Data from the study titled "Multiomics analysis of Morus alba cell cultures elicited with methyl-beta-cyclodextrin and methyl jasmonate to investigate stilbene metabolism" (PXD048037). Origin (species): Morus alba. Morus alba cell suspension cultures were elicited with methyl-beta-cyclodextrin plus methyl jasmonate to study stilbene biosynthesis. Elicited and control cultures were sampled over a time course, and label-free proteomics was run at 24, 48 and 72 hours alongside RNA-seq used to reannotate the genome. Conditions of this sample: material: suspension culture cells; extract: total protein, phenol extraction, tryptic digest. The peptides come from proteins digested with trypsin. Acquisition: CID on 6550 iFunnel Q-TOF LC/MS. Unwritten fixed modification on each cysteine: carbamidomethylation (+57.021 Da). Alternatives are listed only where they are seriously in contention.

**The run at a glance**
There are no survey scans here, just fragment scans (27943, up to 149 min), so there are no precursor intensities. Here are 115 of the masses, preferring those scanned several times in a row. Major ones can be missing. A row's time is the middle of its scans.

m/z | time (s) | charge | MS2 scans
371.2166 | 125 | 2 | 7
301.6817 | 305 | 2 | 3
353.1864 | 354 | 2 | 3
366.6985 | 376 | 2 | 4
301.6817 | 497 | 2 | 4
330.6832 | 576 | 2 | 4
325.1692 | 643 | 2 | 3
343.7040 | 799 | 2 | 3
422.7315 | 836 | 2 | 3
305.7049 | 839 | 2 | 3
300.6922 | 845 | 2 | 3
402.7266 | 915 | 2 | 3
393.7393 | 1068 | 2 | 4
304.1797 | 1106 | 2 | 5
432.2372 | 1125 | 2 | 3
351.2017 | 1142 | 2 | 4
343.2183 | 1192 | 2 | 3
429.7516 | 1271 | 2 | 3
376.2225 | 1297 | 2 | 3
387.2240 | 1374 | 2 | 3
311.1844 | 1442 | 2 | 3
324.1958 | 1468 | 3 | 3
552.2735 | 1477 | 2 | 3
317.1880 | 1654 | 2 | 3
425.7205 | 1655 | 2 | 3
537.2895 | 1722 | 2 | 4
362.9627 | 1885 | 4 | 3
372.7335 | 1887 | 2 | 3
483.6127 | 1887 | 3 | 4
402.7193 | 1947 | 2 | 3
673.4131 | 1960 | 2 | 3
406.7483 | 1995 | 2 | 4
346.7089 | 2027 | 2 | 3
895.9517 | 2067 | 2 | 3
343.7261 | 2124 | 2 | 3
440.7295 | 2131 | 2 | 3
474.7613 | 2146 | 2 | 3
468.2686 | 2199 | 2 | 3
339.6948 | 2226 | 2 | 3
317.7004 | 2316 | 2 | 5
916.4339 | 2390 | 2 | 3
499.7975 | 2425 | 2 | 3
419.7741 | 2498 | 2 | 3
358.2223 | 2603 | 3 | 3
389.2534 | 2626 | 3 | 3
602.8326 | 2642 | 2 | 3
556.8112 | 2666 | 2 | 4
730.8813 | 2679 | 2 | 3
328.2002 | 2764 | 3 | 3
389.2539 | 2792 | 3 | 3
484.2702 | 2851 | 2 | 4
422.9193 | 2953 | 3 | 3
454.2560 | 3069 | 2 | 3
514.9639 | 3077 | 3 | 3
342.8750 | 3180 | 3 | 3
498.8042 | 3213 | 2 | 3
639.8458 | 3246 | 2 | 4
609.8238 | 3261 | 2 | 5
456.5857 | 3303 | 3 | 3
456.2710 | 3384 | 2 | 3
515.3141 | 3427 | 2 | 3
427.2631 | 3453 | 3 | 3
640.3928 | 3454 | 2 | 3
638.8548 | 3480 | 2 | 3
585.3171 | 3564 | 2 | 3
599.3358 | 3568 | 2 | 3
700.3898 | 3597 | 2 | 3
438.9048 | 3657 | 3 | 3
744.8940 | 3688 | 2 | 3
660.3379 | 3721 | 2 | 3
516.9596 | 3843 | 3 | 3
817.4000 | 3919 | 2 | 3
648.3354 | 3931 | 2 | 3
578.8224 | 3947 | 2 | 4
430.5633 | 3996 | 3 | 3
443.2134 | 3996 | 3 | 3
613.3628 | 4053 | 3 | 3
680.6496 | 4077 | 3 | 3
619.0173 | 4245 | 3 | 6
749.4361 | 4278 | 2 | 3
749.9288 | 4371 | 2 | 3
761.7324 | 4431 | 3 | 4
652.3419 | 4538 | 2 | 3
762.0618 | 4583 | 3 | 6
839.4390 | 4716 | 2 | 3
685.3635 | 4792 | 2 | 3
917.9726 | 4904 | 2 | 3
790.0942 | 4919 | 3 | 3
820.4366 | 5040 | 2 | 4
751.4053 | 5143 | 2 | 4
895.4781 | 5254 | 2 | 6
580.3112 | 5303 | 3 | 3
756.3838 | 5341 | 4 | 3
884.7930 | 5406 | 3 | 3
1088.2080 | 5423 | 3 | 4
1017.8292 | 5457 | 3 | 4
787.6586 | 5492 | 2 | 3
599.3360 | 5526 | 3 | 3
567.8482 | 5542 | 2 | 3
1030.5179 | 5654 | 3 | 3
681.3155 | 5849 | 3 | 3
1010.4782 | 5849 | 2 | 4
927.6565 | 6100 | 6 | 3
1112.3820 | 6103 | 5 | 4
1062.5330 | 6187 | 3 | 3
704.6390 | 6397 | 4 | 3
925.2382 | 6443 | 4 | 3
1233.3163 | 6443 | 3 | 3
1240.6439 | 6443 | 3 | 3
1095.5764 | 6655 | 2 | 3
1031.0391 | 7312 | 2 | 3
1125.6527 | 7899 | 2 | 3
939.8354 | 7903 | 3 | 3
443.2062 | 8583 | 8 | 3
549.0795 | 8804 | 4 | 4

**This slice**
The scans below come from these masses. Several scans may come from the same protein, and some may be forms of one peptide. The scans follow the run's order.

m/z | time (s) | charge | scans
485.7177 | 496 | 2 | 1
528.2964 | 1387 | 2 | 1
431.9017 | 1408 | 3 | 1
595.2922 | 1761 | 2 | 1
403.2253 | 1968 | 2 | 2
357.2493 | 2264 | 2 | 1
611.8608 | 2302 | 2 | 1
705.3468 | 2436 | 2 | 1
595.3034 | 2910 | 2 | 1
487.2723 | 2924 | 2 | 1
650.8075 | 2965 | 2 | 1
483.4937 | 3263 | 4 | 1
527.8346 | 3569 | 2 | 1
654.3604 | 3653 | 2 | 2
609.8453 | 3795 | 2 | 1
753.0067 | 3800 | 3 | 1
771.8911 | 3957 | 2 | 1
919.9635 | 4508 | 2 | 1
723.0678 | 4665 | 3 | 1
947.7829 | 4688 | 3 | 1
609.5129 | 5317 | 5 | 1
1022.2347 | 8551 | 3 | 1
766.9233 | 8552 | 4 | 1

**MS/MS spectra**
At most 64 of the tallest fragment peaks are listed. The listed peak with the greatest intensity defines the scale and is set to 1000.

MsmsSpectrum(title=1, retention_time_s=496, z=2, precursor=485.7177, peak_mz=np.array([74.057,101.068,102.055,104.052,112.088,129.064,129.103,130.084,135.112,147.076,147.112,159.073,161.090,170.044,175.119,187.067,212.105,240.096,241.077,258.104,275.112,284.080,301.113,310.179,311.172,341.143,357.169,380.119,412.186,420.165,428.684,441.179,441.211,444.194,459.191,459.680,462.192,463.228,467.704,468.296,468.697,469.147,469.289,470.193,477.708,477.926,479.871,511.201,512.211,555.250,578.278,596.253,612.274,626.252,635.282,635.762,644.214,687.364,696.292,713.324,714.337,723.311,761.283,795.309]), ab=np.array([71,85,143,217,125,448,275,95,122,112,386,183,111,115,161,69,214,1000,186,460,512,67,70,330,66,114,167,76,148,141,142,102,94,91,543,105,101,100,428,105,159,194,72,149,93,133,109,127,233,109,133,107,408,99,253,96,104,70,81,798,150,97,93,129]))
Candidate sequences:
#1 EQTGNMYK (secure)
Fragment ions: b2-H2O at 240.096, y6 at 713.324, b2 at 258.104, y5 at 612.274, y1 at 147.112, y2 at 310.179, y1-H2O at 129.103, b5-H2O at 512.211, M immonium at 104.052, b2-NH3 at 241.077, y6++ at 357.169, y7-H2O++ at 412.186, a1 at 102.055, b3-H2O at 341.143, y4 at 555.250, y1-NH3 at 130.084, y3 at 441.211, y6-NH3 at 696.292

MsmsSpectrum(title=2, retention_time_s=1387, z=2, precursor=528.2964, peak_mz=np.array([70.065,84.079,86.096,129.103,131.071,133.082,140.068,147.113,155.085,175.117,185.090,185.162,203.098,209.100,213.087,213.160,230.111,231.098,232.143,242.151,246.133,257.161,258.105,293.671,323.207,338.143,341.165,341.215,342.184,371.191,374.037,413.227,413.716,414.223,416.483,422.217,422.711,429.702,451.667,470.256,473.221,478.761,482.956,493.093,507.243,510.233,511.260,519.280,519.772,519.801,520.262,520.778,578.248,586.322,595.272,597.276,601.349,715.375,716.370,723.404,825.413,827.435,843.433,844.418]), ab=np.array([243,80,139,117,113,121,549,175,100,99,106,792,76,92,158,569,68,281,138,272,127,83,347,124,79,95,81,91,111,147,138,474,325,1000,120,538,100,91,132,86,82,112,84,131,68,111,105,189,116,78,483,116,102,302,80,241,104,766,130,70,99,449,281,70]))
Candidate sequences:
#1 VLQEGPVTGR (secure)
Fragment ions: a2 at 185.162, y7 at 715.375, b2 at 213.160, y8++ at 422.217, y6 at 586.322, y8 at 843.433, P immonium at 70.065, internal LQE at 371.191, L/I immonium at 86.096, y2 at 232.143, y6++ at 293.671, y9++ at 478.761, y8-H2O at 825.413, y1 at 175.117, b3 at 341.215, b4 at 470.256, b3-H2O at 323.207, b7 at 723.404

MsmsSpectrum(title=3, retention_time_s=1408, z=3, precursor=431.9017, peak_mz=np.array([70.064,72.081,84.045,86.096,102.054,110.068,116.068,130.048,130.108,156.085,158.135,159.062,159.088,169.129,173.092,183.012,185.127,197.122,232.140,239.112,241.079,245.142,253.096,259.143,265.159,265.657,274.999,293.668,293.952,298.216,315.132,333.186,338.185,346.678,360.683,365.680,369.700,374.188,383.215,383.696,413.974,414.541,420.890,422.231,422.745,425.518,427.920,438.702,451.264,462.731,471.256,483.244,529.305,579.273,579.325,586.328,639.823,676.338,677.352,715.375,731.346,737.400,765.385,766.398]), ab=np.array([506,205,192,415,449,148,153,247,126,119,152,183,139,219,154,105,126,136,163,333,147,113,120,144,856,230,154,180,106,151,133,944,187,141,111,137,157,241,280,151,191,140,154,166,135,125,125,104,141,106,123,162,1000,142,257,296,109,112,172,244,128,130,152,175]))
Relative to scan 2, this peptide measures about 238.11 Da heavier. Shared peaks include scan 2's y2, y6, y6++ and y7. Moved by the same mass: that scan's b2 to 451.264 (b4 here), b3 to 579.325 (b5 here).
Candidate sequences:
#1 THVLQEGPVTGR (secure)
Fragment ions: y5 at 529.305, y3 at 333.186, y5++ at 265.159, P immonium at 70.064, E immonium at 102.054, L/I immonium at 86.096, b2 at 239.112, y6 at 586.328, b5 at 579.325, y7 at 715.375, b7-H2O++ at 374.188, V immonium at 72.081, E-H2O immonium at 84.045, b3 at 338.185, y6++ at 293.668, y2 at 232.140, b7 at 765.385, b4 at 451.264

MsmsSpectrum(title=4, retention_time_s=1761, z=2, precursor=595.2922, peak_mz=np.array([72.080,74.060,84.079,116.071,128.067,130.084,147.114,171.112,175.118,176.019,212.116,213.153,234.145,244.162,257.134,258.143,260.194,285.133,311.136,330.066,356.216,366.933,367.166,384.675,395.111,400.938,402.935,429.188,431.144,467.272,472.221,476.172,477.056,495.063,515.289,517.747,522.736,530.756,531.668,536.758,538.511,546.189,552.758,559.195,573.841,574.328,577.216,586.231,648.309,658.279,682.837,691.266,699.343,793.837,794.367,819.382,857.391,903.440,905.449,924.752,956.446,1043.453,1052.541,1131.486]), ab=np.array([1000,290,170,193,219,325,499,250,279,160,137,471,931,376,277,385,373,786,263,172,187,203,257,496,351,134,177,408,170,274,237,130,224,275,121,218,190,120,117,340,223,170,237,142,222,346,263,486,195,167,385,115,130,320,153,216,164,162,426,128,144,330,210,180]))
Candidate sequences:
#1 HFSGLDEAVSK (probable)
Fragment ions: V immonium at 72.080, y2 at 234.145, b2 at 285.133, y1 at 147.114, b7-H2O++ at 384.675, y9 at 905.449, b4 at 429.188, y5-H2O++ at 258.143, y1-NH3 at 130.084, y10 at 1052.541, y6 at 648.309, b8 at 857.391, b9 at 956.446, y5-H2O at 515.289

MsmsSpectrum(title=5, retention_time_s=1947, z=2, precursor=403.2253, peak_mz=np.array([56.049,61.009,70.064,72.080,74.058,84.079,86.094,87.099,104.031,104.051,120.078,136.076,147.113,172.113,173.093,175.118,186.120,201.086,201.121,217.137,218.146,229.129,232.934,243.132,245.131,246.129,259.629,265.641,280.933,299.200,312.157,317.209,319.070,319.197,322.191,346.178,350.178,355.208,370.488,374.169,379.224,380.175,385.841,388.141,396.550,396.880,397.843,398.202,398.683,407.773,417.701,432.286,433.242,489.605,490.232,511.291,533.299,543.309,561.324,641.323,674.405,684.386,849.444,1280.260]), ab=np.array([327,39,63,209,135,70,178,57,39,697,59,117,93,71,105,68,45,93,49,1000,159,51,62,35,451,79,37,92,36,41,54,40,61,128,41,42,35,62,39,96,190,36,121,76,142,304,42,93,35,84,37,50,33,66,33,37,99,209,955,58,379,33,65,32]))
Candidate sequences:
#1 MIEITAK (probable)
Fragment ions: a2 at 217.137, y5 at 561.324, M immonium at 104.051, b2 at 245.131, y6 at 674.405, y5-H2O at 543.309, L/I immonium at 86.094, y2 at 218.146, y3 at 319.197, internal TA at 173.093, b3 at 374.169, y1 at 147.113, K-NH3 immonium at 84.079, b6-H2O at 641.323, y4 at 432.286, y2-NH3 at 201.121, a3 at 346.178, internal IE at 243.132

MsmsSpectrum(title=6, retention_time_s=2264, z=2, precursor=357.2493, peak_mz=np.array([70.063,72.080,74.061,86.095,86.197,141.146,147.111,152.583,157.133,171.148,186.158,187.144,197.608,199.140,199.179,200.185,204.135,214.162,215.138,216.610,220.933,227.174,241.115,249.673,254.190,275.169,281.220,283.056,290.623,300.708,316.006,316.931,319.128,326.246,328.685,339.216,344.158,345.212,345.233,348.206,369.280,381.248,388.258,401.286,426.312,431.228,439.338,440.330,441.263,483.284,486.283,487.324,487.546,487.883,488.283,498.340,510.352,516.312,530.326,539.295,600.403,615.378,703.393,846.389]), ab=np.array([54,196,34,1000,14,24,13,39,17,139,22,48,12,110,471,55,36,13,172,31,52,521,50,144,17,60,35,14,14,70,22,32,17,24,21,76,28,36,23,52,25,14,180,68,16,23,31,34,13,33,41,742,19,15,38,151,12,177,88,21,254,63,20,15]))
Candidate sequences:
#1 ILVLAGK (probable)
Fragment ions: L/I immonium at 86.095, y5 at 487.324, b2 at 227.174, a2 at 199.179, y6 at 600.403, V immonium at 72.080, y4 at 388.258, y6++ at 300.708, y3 at 275.169, y2 at 204.135, b3 at 326.246, y1 at 147.111

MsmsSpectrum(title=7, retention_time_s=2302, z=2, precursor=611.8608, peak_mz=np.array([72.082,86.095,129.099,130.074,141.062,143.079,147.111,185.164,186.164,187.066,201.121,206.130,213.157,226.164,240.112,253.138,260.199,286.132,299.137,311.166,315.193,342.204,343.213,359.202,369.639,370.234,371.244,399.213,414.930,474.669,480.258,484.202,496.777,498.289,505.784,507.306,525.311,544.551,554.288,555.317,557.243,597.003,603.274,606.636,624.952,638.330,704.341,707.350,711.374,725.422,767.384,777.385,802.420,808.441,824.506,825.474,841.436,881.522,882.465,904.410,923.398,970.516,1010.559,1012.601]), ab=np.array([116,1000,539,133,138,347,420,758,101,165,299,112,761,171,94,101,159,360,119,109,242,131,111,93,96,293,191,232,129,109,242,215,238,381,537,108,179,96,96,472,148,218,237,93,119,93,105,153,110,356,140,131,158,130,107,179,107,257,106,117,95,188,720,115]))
Candidate sequences:
#1 IVEGVLSHQLK (secure)
Fragment ions: L/I immonium at 86.095, b2 at 213.157, a2 at 185.164, y9 at 1010.559, y9++ at 505.784, y10++ at 555.317, y1 at 147.111, b5 at 498.289, y6 at 725.422, internal LS at 201.121, y8 at 881.522, y9-H2O++ at 496.777, y4 at 525.311, y2 at 260.199, b3 at 342.204, V immonium at 72.082, y7 at 824.506

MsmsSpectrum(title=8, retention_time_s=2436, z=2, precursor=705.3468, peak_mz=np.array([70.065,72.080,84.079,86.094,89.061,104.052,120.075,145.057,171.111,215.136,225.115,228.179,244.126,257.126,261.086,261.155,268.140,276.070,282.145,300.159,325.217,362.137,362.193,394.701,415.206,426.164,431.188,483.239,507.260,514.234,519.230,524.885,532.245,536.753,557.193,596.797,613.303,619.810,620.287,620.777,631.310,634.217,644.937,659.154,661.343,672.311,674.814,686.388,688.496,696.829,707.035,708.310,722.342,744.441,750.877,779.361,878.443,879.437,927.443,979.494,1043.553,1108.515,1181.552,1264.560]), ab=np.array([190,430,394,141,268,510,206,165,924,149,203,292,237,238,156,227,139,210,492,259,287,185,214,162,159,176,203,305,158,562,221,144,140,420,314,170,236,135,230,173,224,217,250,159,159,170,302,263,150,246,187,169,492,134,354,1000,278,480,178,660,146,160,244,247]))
Candidate sequences:
#1 AVMETVGSCLTNK (secure)
Fragment ions: y7 at 779.361, b2 at 171.111, y9 at 979.494, b5-H2O at 514.234, M immonium at 104.052, y6 at 722.342, V immonium at 72.080, K-NH3 immonium at 84.079, y8 at 878.443, prec-NH3++ at 696.829, y2-NH3 at 244.126, b6-H2O at 613.303, y11++ at 620.287, y2 at 261.155, b6 at 631.310, b4 at 431.188, internal MET at 362.137, y10 at 1108.515, L/I immonium at 86.094, b5 at 532.245

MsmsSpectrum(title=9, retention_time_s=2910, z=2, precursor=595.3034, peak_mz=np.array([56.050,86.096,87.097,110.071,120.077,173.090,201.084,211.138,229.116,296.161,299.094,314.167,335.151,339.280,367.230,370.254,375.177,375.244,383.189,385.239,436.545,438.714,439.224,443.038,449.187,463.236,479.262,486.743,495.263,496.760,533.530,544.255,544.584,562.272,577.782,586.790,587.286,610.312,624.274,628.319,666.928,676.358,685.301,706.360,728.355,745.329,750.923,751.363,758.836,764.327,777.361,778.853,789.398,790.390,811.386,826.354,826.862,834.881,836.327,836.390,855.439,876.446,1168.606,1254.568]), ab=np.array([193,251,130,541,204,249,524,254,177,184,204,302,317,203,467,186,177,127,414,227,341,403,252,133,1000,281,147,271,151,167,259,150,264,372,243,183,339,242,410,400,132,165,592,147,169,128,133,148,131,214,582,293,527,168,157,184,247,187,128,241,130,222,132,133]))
Candidate sequences:
#1 EALSNLINCR (secure)
Fragment ions: y3 at 449.187, y6 at 789.398, b2 at 201.084, b4-H2O at 383.189, y7++ at 438.714, b6 at 628.319, y4 at 562.272, y2 at 335.151, b3 at 314.167, y8-NH3++ at 486.743, L/I immonium at 86.096, a2 at 173.090, b6-H2O at 610.312, y7 at 876.446, b3-H2O at 296.161, prec-NH3++ at 586.790, y8++ at 495.263, b8 at 855.439

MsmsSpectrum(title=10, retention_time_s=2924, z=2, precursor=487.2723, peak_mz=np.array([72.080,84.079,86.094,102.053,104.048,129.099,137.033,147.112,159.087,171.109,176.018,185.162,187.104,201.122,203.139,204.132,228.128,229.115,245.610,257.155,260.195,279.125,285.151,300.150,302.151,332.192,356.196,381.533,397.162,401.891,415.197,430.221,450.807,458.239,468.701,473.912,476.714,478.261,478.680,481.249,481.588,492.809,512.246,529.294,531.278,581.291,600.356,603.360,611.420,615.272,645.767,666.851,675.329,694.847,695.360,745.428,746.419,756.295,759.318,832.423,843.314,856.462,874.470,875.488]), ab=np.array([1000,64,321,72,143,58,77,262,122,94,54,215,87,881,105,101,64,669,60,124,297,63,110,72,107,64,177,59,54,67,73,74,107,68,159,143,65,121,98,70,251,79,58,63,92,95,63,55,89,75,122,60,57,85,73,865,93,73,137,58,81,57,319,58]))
Candidate sequences:
#1 VEGEWIIK (outside chance)
Fragment ions: V immonium at 72.080, a2 at 201.122, y6 at 745.428, b2 at 229.115, L/I immonium at 86.094, y7 at 874.470, y2 at 260.195, y1 at 147.112, prec-H2O++ at 478.261, y7-H2O at 856.462, b4-H2O at 397.162

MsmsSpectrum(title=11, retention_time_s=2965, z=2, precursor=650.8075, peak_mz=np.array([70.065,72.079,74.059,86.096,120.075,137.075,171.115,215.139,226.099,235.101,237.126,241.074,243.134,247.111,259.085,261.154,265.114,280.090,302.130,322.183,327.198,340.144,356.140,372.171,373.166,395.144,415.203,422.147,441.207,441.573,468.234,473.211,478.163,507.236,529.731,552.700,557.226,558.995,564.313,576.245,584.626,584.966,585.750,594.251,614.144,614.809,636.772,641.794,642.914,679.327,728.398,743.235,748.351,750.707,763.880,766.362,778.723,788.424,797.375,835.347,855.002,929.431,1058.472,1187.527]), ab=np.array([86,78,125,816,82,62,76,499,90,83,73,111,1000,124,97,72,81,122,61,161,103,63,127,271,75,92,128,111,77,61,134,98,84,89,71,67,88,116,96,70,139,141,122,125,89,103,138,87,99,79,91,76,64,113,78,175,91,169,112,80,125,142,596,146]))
Candidate sequences:
#1 IEEYSDEIFR (secure)
Fragment ions: b2 at 243.134, L/I immonium at 86.096, y8 at 1058.472, a2 at 215.139, b3 at 372.171, y6 at 766.362, y2 at 322.183, y9 at 1187.527, y7 at 929.431, y9++ at 594.251, y9-NH3++ at 585.750, y4 at 564.313, prec-H2O++ at 641.794, y5 at 679.327, y8++ at 529.731, y6-H2O at 748.351

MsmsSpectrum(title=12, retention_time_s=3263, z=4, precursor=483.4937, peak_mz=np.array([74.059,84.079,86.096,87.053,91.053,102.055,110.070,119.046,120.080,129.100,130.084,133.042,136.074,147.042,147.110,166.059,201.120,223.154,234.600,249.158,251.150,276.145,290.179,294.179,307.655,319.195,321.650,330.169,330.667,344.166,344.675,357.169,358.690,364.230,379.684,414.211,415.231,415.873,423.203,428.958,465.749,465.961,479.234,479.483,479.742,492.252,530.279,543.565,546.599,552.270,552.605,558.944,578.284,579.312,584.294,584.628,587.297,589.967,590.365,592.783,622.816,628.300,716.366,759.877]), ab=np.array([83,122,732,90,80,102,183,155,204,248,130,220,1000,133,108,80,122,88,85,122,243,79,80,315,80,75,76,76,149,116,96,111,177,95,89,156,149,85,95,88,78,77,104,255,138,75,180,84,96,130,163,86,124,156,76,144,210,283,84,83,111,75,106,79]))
Candidate sequences:
#1 YLHICANETIHGVEFK (secure)
Fragment ions: Y immonium at 136.074, L/I immonium at 86.096, y2 at 294.179, y15+++ at 589.967, internal LH at 251.150, C(cam) immonium at 133.042, y10++ at 587.297, F immonium at 120.080, H immonium at 110.070, y9++ at 530.279, y6++ at 358.690, y14+++ isotope at 552.605, y5 at 579.312, b3 at 414.211, y7++ at 415.231, y1-NH3 at 130.084, y14+++ at 552.270, y10-H2O++ at 578.284, a2 at 249.158, b5++ at 344.166, y11++ at 622.816, y1 at 147.110, y6 at 716.366, prec-NH3++++ at 479.234, E immonium at 102.055, b14+++ at 546.599, b6++ at 379.684, internal LH-CO at 223.154, y1++ at 74.059, y8++ at 465.749

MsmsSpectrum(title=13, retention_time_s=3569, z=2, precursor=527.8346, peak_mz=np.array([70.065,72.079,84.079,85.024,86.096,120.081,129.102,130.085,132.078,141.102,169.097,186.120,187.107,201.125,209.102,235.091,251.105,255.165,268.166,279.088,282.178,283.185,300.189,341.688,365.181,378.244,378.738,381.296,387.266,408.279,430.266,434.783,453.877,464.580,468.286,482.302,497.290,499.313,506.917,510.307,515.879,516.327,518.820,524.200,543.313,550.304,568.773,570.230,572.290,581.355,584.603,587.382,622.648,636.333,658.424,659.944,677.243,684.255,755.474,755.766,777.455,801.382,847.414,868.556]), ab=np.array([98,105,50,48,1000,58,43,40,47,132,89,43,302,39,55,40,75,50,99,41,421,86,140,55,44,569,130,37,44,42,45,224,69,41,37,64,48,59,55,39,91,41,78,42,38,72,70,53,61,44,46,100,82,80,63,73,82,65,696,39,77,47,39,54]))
Candidate sequences:
#1 VSIPATVVLR (secure)
Fragment ions: L/I immonium at 86.096, y7 at 755.474, y7++ at 378.244, b3-H2O at 282.178, b2 at 187.107, y8++ at 434.783, b3 at 300.189, V immonium at 72.079, y5 at 587.382, P immonium at 70.065, b2-H2O at 169.097, prec-H2O++ at 518.820, y6 at 658.424, y8 at 868.556, y3 at 387.266, internal SI at 201.125, b5 at 468.286

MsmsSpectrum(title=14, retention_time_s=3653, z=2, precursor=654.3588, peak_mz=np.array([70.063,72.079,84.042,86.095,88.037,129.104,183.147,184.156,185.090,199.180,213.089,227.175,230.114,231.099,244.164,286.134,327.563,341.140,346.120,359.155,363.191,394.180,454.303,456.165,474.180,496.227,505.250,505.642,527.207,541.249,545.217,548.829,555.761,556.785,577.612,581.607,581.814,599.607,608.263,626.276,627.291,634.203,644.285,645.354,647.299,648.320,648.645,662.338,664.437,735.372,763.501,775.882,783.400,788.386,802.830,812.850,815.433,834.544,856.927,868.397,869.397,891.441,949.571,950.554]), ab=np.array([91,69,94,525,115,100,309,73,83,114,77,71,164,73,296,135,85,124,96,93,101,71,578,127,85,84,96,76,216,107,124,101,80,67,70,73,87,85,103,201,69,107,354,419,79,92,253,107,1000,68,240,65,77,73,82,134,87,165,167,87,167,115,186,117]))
Candidate sequences:
#1 GATEDAVPIPLPK (probable)
Fragment ions: y6 at 664.437, y4 at 454.303, L/I immonium at 86.095, prec-H2O++ at 645.354, b7 at 644.285, y2 at 244.164, y7 at 763.501, b6-H2O at 527.207, b7-H2O at 626.276, y9 at 949.571, y8 at 834.544, b3 at 230.114, b5-H2O at 456.165, b4-H2O at 341.140, b6 at 545.217, b4 at 359.155, P immonium at 70.063, y11-NH3++ at 581.814, b5 at 474.180, V immonium at 72.079

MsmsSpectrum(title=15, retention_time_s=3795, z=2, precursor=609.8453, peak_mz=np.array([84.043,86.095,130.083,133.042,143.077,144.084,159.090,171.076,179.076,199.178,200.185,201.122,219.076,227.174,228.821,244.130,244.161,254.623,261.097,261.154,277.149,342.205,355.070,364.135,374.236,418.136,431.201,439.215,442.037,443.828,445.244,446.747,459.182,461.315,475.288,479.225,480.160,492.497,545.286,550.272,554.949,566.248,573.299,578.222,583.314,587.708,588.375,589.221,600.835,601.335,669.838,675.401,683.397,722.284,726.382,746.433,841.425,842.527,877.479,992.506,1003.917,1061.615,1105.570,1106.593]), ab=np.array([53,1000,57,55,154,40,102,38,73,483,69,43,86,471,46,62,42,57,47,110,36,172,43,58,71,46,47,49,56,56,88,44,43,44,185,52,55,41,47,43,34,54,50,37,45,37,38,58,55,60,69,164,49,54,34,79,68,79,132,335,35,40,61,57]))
Candidate sequences:
#1 ILDMASITLNK (secure)
Fragment ions: L/I immonium at 86.095, a2 at 199.178, b2 at 227.174, y9 at 992.506, y4 at 475.288, b3 at 342.205, y6 at 675.401, y8 at 877.479, y2 at 261.154, y7 at 746.433, y3 at 374.236, y2-NH3 at 244.130, prec-NH3++ at 601.335, prec-H2O++ at 600.835, internal SI at 201.122, y5 at 588.375, b7-H2O at 726.382

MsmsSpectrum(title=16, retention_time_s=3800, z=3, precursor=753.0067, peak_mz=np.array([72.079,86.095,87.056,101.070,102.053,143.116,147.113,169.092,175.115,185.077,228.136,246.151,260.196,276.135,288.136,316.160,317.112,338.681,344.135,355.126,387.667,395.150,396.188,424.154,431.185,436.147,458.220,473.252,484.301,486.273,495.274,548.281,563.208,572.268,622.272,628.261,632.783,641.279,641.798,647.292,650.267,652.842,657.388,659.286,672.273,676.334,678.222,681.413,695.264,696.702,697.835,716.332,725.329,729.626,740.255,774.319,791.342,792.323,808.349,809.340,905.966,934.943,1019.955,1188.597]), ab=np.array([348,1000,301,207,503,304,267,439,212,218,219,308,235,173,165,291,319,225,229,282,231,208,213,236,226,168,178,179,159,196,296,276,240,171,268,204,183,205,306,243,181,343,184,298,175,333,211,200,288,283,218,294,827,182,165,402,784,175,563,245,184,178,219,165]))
Candidate sequences:
#1 SDNYTNIPAFDDLDQTSNAR (probable)
Fragment ions: L/I immonium at 86.095, y13++ at 725.329, b7 at 808.349, y6 at 676.334, b3 at 317.112, N immonium at 87.056, y13-H2O++ at 716.332, b6 at 695.264, y5 at 548.281, b5-H2O at 563.208, y7-NH3++ at 387.667, y7++ at 396.188, Q immonium at 101.070, y11++ at 641.279, y11-NH3++ at 632.783

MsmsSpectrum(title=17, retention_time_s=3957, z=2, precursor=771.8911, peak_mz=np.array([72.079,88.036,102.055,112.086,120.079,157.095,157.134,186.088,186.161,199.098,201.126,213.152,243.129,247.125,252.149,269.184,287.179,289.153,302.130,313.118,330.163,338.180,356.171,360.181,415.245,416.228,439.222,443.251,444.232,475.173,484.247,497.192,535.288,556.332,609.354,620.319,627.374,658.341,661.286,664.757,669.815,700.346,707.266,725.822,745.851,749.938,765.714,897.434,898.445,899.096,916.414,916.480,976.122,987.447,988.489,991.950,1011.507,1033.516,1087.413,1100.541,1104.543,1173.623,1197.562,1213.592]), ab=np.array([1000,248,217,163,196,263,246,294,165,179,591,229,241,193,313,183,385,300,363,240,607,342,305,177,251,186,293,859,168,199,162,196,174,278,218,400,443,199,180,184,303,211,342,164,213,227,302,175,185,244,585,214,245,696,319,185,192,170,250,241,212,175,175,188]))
Candidate sequences:
#1 SLELIASENFTYR (secure)
Fragment ions: b4 at 443.251, y8 at 987.447, b3 at 330.163, b2 at 201.126, y7 at 916.414, b6 at 627.374, y2 at 338.180, y3 at 439.222, b5 at 556.332, y9 at 1100.541, b6-H2O at 609.354, E immonium at 102.055, b10 at 1104.543, y5 at 700.346, F immonium at 120.079, R-NH3 immonium at 112.086

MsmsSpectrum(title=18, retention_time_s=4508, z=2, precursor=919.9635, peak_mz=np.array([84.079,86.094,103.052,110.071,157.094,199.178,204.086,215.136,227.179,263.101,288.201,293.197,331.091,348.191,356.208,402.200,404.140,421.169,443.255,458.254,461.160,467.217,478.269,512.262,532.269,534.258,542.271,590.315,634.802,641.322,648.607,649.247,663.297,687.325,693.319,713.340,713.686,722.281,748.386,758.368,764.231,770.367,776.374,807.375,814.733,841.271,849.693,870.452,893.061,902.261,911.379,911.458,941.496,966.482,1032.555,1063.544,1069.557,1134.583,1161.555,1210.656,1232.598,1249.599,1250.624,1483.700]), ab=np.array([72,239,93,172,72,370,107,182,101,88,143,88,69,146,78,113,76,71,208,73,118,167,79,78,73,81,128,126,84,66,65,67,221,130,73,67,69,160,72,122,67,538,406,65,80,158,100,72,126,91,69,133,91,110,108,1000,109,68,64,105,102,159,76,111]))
Candidate sequences:
#1 ILESFDAPPVPSFEYK (secure)
Fragment ions: y9 at 1063.544, y6 at 770.367, b7 at 776.374, a2 at 199.178, L/I immonium at 86.094, b4 at 443.255, y11 at 1249.599, prec-NH3++ at 911.458, b6-H2O at 687.325, b5 at 590.315, b7-H2O at 758.368, y13 at 1483.700, y8 at 966.482, b10 at 1069.557, y11-NH3 at 1232.598, b2 at 227.179, internal FD at 263.101, y9++ at 532.269, K-NH3 immonium at 84.079, a7 at 748.386, internal SFDA at 421.169, y10 at 1134.583

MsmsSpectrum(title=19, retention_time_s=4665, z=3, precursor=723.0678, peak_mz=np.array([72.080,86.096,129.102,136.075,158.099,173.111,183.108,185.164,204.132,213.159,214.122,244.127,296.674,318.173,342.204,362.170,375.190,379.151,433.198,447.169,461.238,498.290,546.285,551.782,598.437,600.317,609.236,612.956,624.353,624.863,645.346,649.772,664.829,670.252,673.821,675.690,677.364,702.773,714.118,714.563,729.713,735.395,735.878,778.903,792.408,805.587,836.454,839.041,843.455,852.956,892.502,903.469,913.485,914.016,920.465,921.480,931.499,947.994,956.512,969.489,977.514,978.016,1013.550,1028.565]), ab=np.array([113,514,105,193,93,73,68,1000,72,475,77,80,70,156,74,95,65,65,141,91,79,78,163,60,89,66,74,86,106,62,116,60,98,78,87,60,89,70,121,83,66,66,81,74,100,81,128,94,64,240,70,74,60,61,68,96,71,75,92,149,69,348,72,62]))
Compared with scan 7, the neutral mass is about 944.47 Da heavier. Recurring here: scan 7's b2, b3 and b5. Moved by the same mass, divided by the ion's charge: that scan's y9++ to 978.016 (y17++ here).
Candidate sequences:
#1 IVEGVLSHQLK(+43.01)QFVIDGNK (probable)
Fragment ions: a2 at 185.164, L/I immonium at 86.096, b2 at 213.159, y17++ at 978.016, y5 at 546.285, y3 at 318.173, y17-NH3++ at 969.489, y4 at 433.198, y6 at 645.346, V immonium at 72.080, b11++ at 624.353, y1-H2O at 129.102, y7 at 792.408, y2-NH3 at 244.127, b5 at 498.290, y13++ at 778.903, b3 at 342.204, y8-NH3 at 903.469, y8 at 920.465, y12++ at 735.395, y16++ at 913.485

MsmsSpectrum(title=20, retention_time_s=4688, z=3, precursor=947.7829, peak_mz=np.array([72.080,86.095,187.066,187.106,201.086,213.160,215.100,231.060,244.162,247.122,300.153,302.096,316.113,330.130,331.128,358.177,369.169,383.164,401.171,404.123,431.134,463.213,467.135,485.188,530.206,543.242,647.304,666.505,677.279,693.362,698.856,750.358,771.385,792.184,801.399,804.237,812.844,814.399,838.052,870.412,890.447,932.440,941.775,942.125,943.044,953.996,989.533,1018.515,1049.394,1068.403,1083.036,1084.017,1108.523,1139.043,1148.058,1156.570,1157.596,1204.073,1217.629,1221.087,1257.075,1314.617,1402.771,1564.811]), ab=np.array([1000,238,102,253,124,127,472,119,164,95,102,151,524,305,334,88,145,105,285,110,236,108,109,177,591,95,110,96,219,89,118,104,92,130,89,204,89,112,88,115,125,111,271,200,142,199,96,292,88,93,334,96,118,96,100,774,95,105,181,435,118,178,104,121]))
Candidate sequences:
#1 VDDAEFEENEVYAIDIVTSTGDGKPK (secure)
Fragment ions: V immonium at 72.080, y21++ at 1156.570, b5 at 530.206, internal DAE at 316.113, b2 at 215.100, y22++ at 1221.087, y20++ at 1083.036, b3 at 330.130, y19++ at 1018.515, b4 at 401.171, prec-H2O+++ at 941.775, a2 at 187.106, L/I immonium at 86.095, b6 at 677.279, y18++ at 953.996, y12 at 1217.629, y2 at 244.162, internal DDA at 302.096, internal IV at 213.160, y9 at 890.447, internal AE at 201.086, y15 at 1564.811, internal DD at 231.060, b4-H2O at 383.164, internal AID at 300.153, y21-NH3++ at 1148.058, y10 at 989.533, y8-H2O at 771.385, b9 at 1049.394

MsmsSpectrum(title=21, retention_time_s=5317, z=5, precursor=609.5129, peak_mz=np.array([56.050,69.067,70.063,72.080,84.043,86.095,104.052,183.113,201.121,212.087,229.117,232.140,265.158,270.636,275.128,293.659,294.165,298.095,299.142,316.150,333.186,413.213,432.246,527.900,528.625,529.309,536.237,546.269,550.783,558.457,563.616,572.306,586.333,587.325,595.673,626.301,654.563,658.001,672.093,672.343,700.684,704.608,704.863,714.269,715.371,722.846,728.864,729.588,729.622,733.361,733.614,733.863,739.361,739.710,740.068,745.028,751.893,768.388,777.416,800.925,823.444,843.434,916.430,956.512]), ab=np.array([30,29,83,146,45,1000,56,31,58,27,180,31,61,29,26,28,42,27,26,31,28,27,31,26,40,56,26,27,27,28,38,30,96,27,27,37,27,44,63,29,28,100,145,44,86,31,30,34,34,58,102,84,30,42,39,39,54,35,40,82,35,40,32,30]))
Compared with scan 3, the neutral mass is about 1749.84 Da heavier. The peaks in common include that scan's y2, y3, y5, y5++, y6 and y7.
Candidate sequences:
#1 IDMGCHIDGFIAIVAHTHVLQEGPVTGR (probable)
Fragment ions: L/I immonium at 86.095, b2 at 229.117, V immonium at 72.080, y6 at 586.333, y7 at 715.371, P immonium at 70.063, y15++ at 800.925, y5++ at 265.158, a2 at 201.121, y5 at 529.309, M immonium at 104.052, E-H2O immonium at 84.043, b6 at 714.269, y22+++ at 777.416, y8 at 843.434, y2 at 232.140, y9 at 956.512, y3 at 333.186, internal CH at 298.095, y8-H2O++ at 413.213, y17+++ at 595.673

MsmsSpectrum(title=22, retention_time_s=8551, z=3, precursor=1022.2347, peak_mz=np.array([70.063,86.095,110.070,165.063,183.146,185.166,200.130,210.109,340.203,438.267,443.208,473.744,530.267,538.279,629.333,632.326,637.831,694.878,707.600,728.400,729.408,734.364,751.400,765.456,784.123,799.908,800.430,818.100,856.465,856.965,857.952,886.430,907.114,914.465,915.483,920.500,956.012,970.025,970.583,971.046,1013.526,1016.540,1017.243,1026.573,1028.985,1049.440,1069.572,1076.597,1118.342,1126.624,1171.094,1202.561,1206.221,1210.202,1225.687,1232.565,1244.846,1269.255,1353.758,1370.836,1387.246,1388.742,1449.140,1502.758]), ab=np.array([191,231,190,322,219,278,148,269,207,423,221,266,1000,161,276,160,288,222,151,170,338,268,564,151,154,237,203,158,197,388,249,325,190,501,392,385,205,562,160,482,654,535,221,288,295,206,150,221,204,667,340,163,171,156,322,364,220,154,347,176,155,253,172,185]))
Candidate sequences:
#1 HAMEIIHLLTDLNPIQVIVDAVVNSGPR (probable)
Fragment ions: y5 at 530.267, y11 at 1126.624, y10 at 1013.526, b13++ at 751.400, b17++ at 970.025, prec-NH3+++ at 1016.540, y9 at 914.465, internal LNPI at 438.267, b15++ isotope at 856.965, b16++ at 920.500, y13 at 1353.758, y12 at 1225.687, b11++ at 637.831, b18++ at 1026.573, y6 at 629.333, b26-NH3++ at 1388.742, b14++ at 799.908, L/I immonium at 86.095, b15++ at 856.465, P immonium at 70.063, H immonium at 110.070, y7 at 728.400

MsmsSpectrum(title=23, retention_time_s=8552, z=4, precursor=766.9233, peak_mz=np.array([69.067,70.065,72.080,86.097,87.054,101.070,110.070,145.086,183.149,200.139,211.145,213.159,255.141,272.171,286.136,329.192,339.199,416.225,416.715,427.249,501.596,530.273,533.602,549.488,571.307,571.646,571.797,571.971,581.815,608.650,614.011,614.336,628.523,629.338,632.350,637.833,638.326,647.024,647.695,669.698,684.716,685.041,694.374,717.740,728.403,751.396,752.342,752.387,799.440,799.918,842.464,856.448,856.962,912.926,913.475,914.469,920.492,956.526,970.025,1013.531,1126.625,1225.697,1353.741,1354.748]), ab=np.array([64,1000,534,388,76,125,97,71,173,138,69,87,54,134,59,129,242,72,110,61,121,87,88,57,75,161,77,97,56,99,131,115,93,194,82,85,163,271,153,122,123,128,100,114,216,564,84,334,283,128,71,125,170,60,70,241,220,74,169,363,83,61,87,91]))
Same neutral mass as scan 22, at another charge and at about the same time. Shared peaks include that scan's y5, y6, y7, y9, y10, y11, y12 and y13.
Candidate sequences:
#1 HAMEIIHLLTDLNPIQVIVDAVVNSGPR (secure)
Fragment ions: P immonium at 70.065, b13++ at 751.396, V immonium at 72.080, L/I immonium at 86.097, y10 at 1013.531, y8 at 799.440, b17+++ at 647.024, y9 at 914.469, b16++ at 920.492, y7 at 728.403, y6 at 629.338, internal PI-CO at 183.149, b17++ at 970.025, y2 at 272.171, y3 at 329.192, b14++ at 799.918, Q immonium at 101.070, b15++ at 856.448, b18+++ at 684.716, b19+++ at 717.740, b7++ at 416.715, b12++ at 694.374, H immonium at 110.070, y25-NH3++ at 1354.748, y13 at 1353.741, internal VI at 213.159, y5 at 530.273, b11++ at 637.833, y11 at 1126.625, N immonium at 87.054, b15+++ at 571.307, y4 at 416.225, internal PI at 211.145, y12 at 1225.697, y2-NH3 at 255.141

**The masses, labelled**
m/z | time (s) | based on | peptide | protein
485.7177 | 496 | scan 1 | EQTGNMYK | ERBB-3 BINDING PROTEIN 1 (W9R290)
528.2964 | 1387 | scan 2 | VLQEGPVTGR | ERBB-3 BINDING PROTEIN 1 (W9R290)
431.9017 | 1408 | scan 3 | THVLQEGPVTGR | ERBB-3 BINDING PROTEIN 1 (W9R290)
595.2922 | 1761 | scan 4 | HFSGLDEAVSK | CCT-theta (W9RAQ1)
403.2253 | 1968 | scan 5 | MIEITAK | Prefoldin subunit 1 (W9RLK5)
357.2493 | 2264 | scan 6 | ILVLAGK | CCT-theta (W9RAQ1)
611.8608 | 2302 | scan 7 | IVEGVLSHQLK | ERBB-3 BINDING PROTEIN 1 (W9R290)
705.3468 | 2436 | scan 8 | AVMETVGSCLTNK | Serine hydroxymethyltransferase (W9SNS7)
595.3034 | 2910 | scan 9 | EALSNLINCR | Retrovirus-related Pol polyprotein from transposon TNT 1-94 (W9RSS5)
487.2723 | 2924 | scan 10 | VEGEWIIK (only a guess) | Activator of Hsp90 ATPase AHSA1-like N-terminal domain-containing protein (W9QUG2), if the peptide is right
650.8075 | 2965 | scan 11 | IEEYSDEIFR | Ferredoxin--NADP reductase, chloroplastic (W9R7S9)
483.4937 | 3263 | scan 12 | YLHICANETIHGVEFK | Phosphoserine aminotransferase (W9SMR2)
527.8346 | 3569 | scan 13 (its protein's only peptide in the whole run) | VSIPATVVLR | HIV Tat-specific factor 1-like protein (W9SSR5) (rests on one peptide)
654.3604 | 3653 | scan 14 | GATEDAVPIPLPK | Activator of Hsp90 ATPase AHSA1-like N-terminal domain-containing protein (W9QUG2)
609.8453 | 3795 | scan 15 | ILDMASITLNK | Serine hydroxymethyltransferase (W9SNS7)
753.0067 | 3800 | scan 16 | SDNYTNIPAFDDLDQTSNAR | Phosphoserine aminotransferase (W9SMR2)
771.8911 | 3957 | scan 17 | SLELIASENFTYR | Serine hydroxymethyltransferase (W9SNS7)
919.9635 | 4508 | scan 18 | ILESFDAPPVPSFEYK | Mitochondrial import inner membrane translocase subunit TIM17-2 (W9SV38)
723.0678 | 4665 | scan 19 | IVEGVLSHQLK(+43.01)QFVIDGNK | ERBB-3 BINDING PROTEIN 1 (W9R290)
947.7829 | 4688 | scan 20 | VDDAEFEENEVYAIDIVTSTGDGKPK | a variant or close relative of ERBB-3 BINDING PROTEIN 1 (W9R290)
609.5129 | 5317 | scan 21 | IDMGCHIDGFIAIVAHTHVLQEGPVTGR | ERBB-3 BINDING PROTEIN 1 (W9R290)
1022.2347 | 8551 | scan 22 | HAMEIIHLLTDLNPIQVIVDAVVNSGPR | 40S ribosomal protein S5 (W9RQK6)
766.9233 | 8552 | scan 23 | HAMEIIHLLTDLNPIQVIVDAVVNSGPR | 40S ribosomal protein S5 (W9RQK6)

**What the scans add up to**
- Scans 1, 2, 3, 7, 19, 20 and 21: 7 peptides of ERBB-3 BINDING PROTEIN 1 (L484_012024, W9R290, Morus notabilis) or of its close relatives.
- Scans 4 and 6: 2 peptides of CCT-theta (L484_025149, W9RAQ1, Morus notabilis). These scans cover residues 16-26 and 80-86 of its 540 residues.
- Scans 8, 15 and 17: 3 peptides of Serine hydroxymethyltransferase (L484_004124, W9SNS7, Morus notabilis). These scans cover residues 92-117 and 412-422 of its 517 residues.
- Scans 12 and 16: 2 peptides of Phosphoserine aminotransferase (L484_026578, W9SMR2, Morus notabilis). These scans cover residues 185-220 of its 422 residues.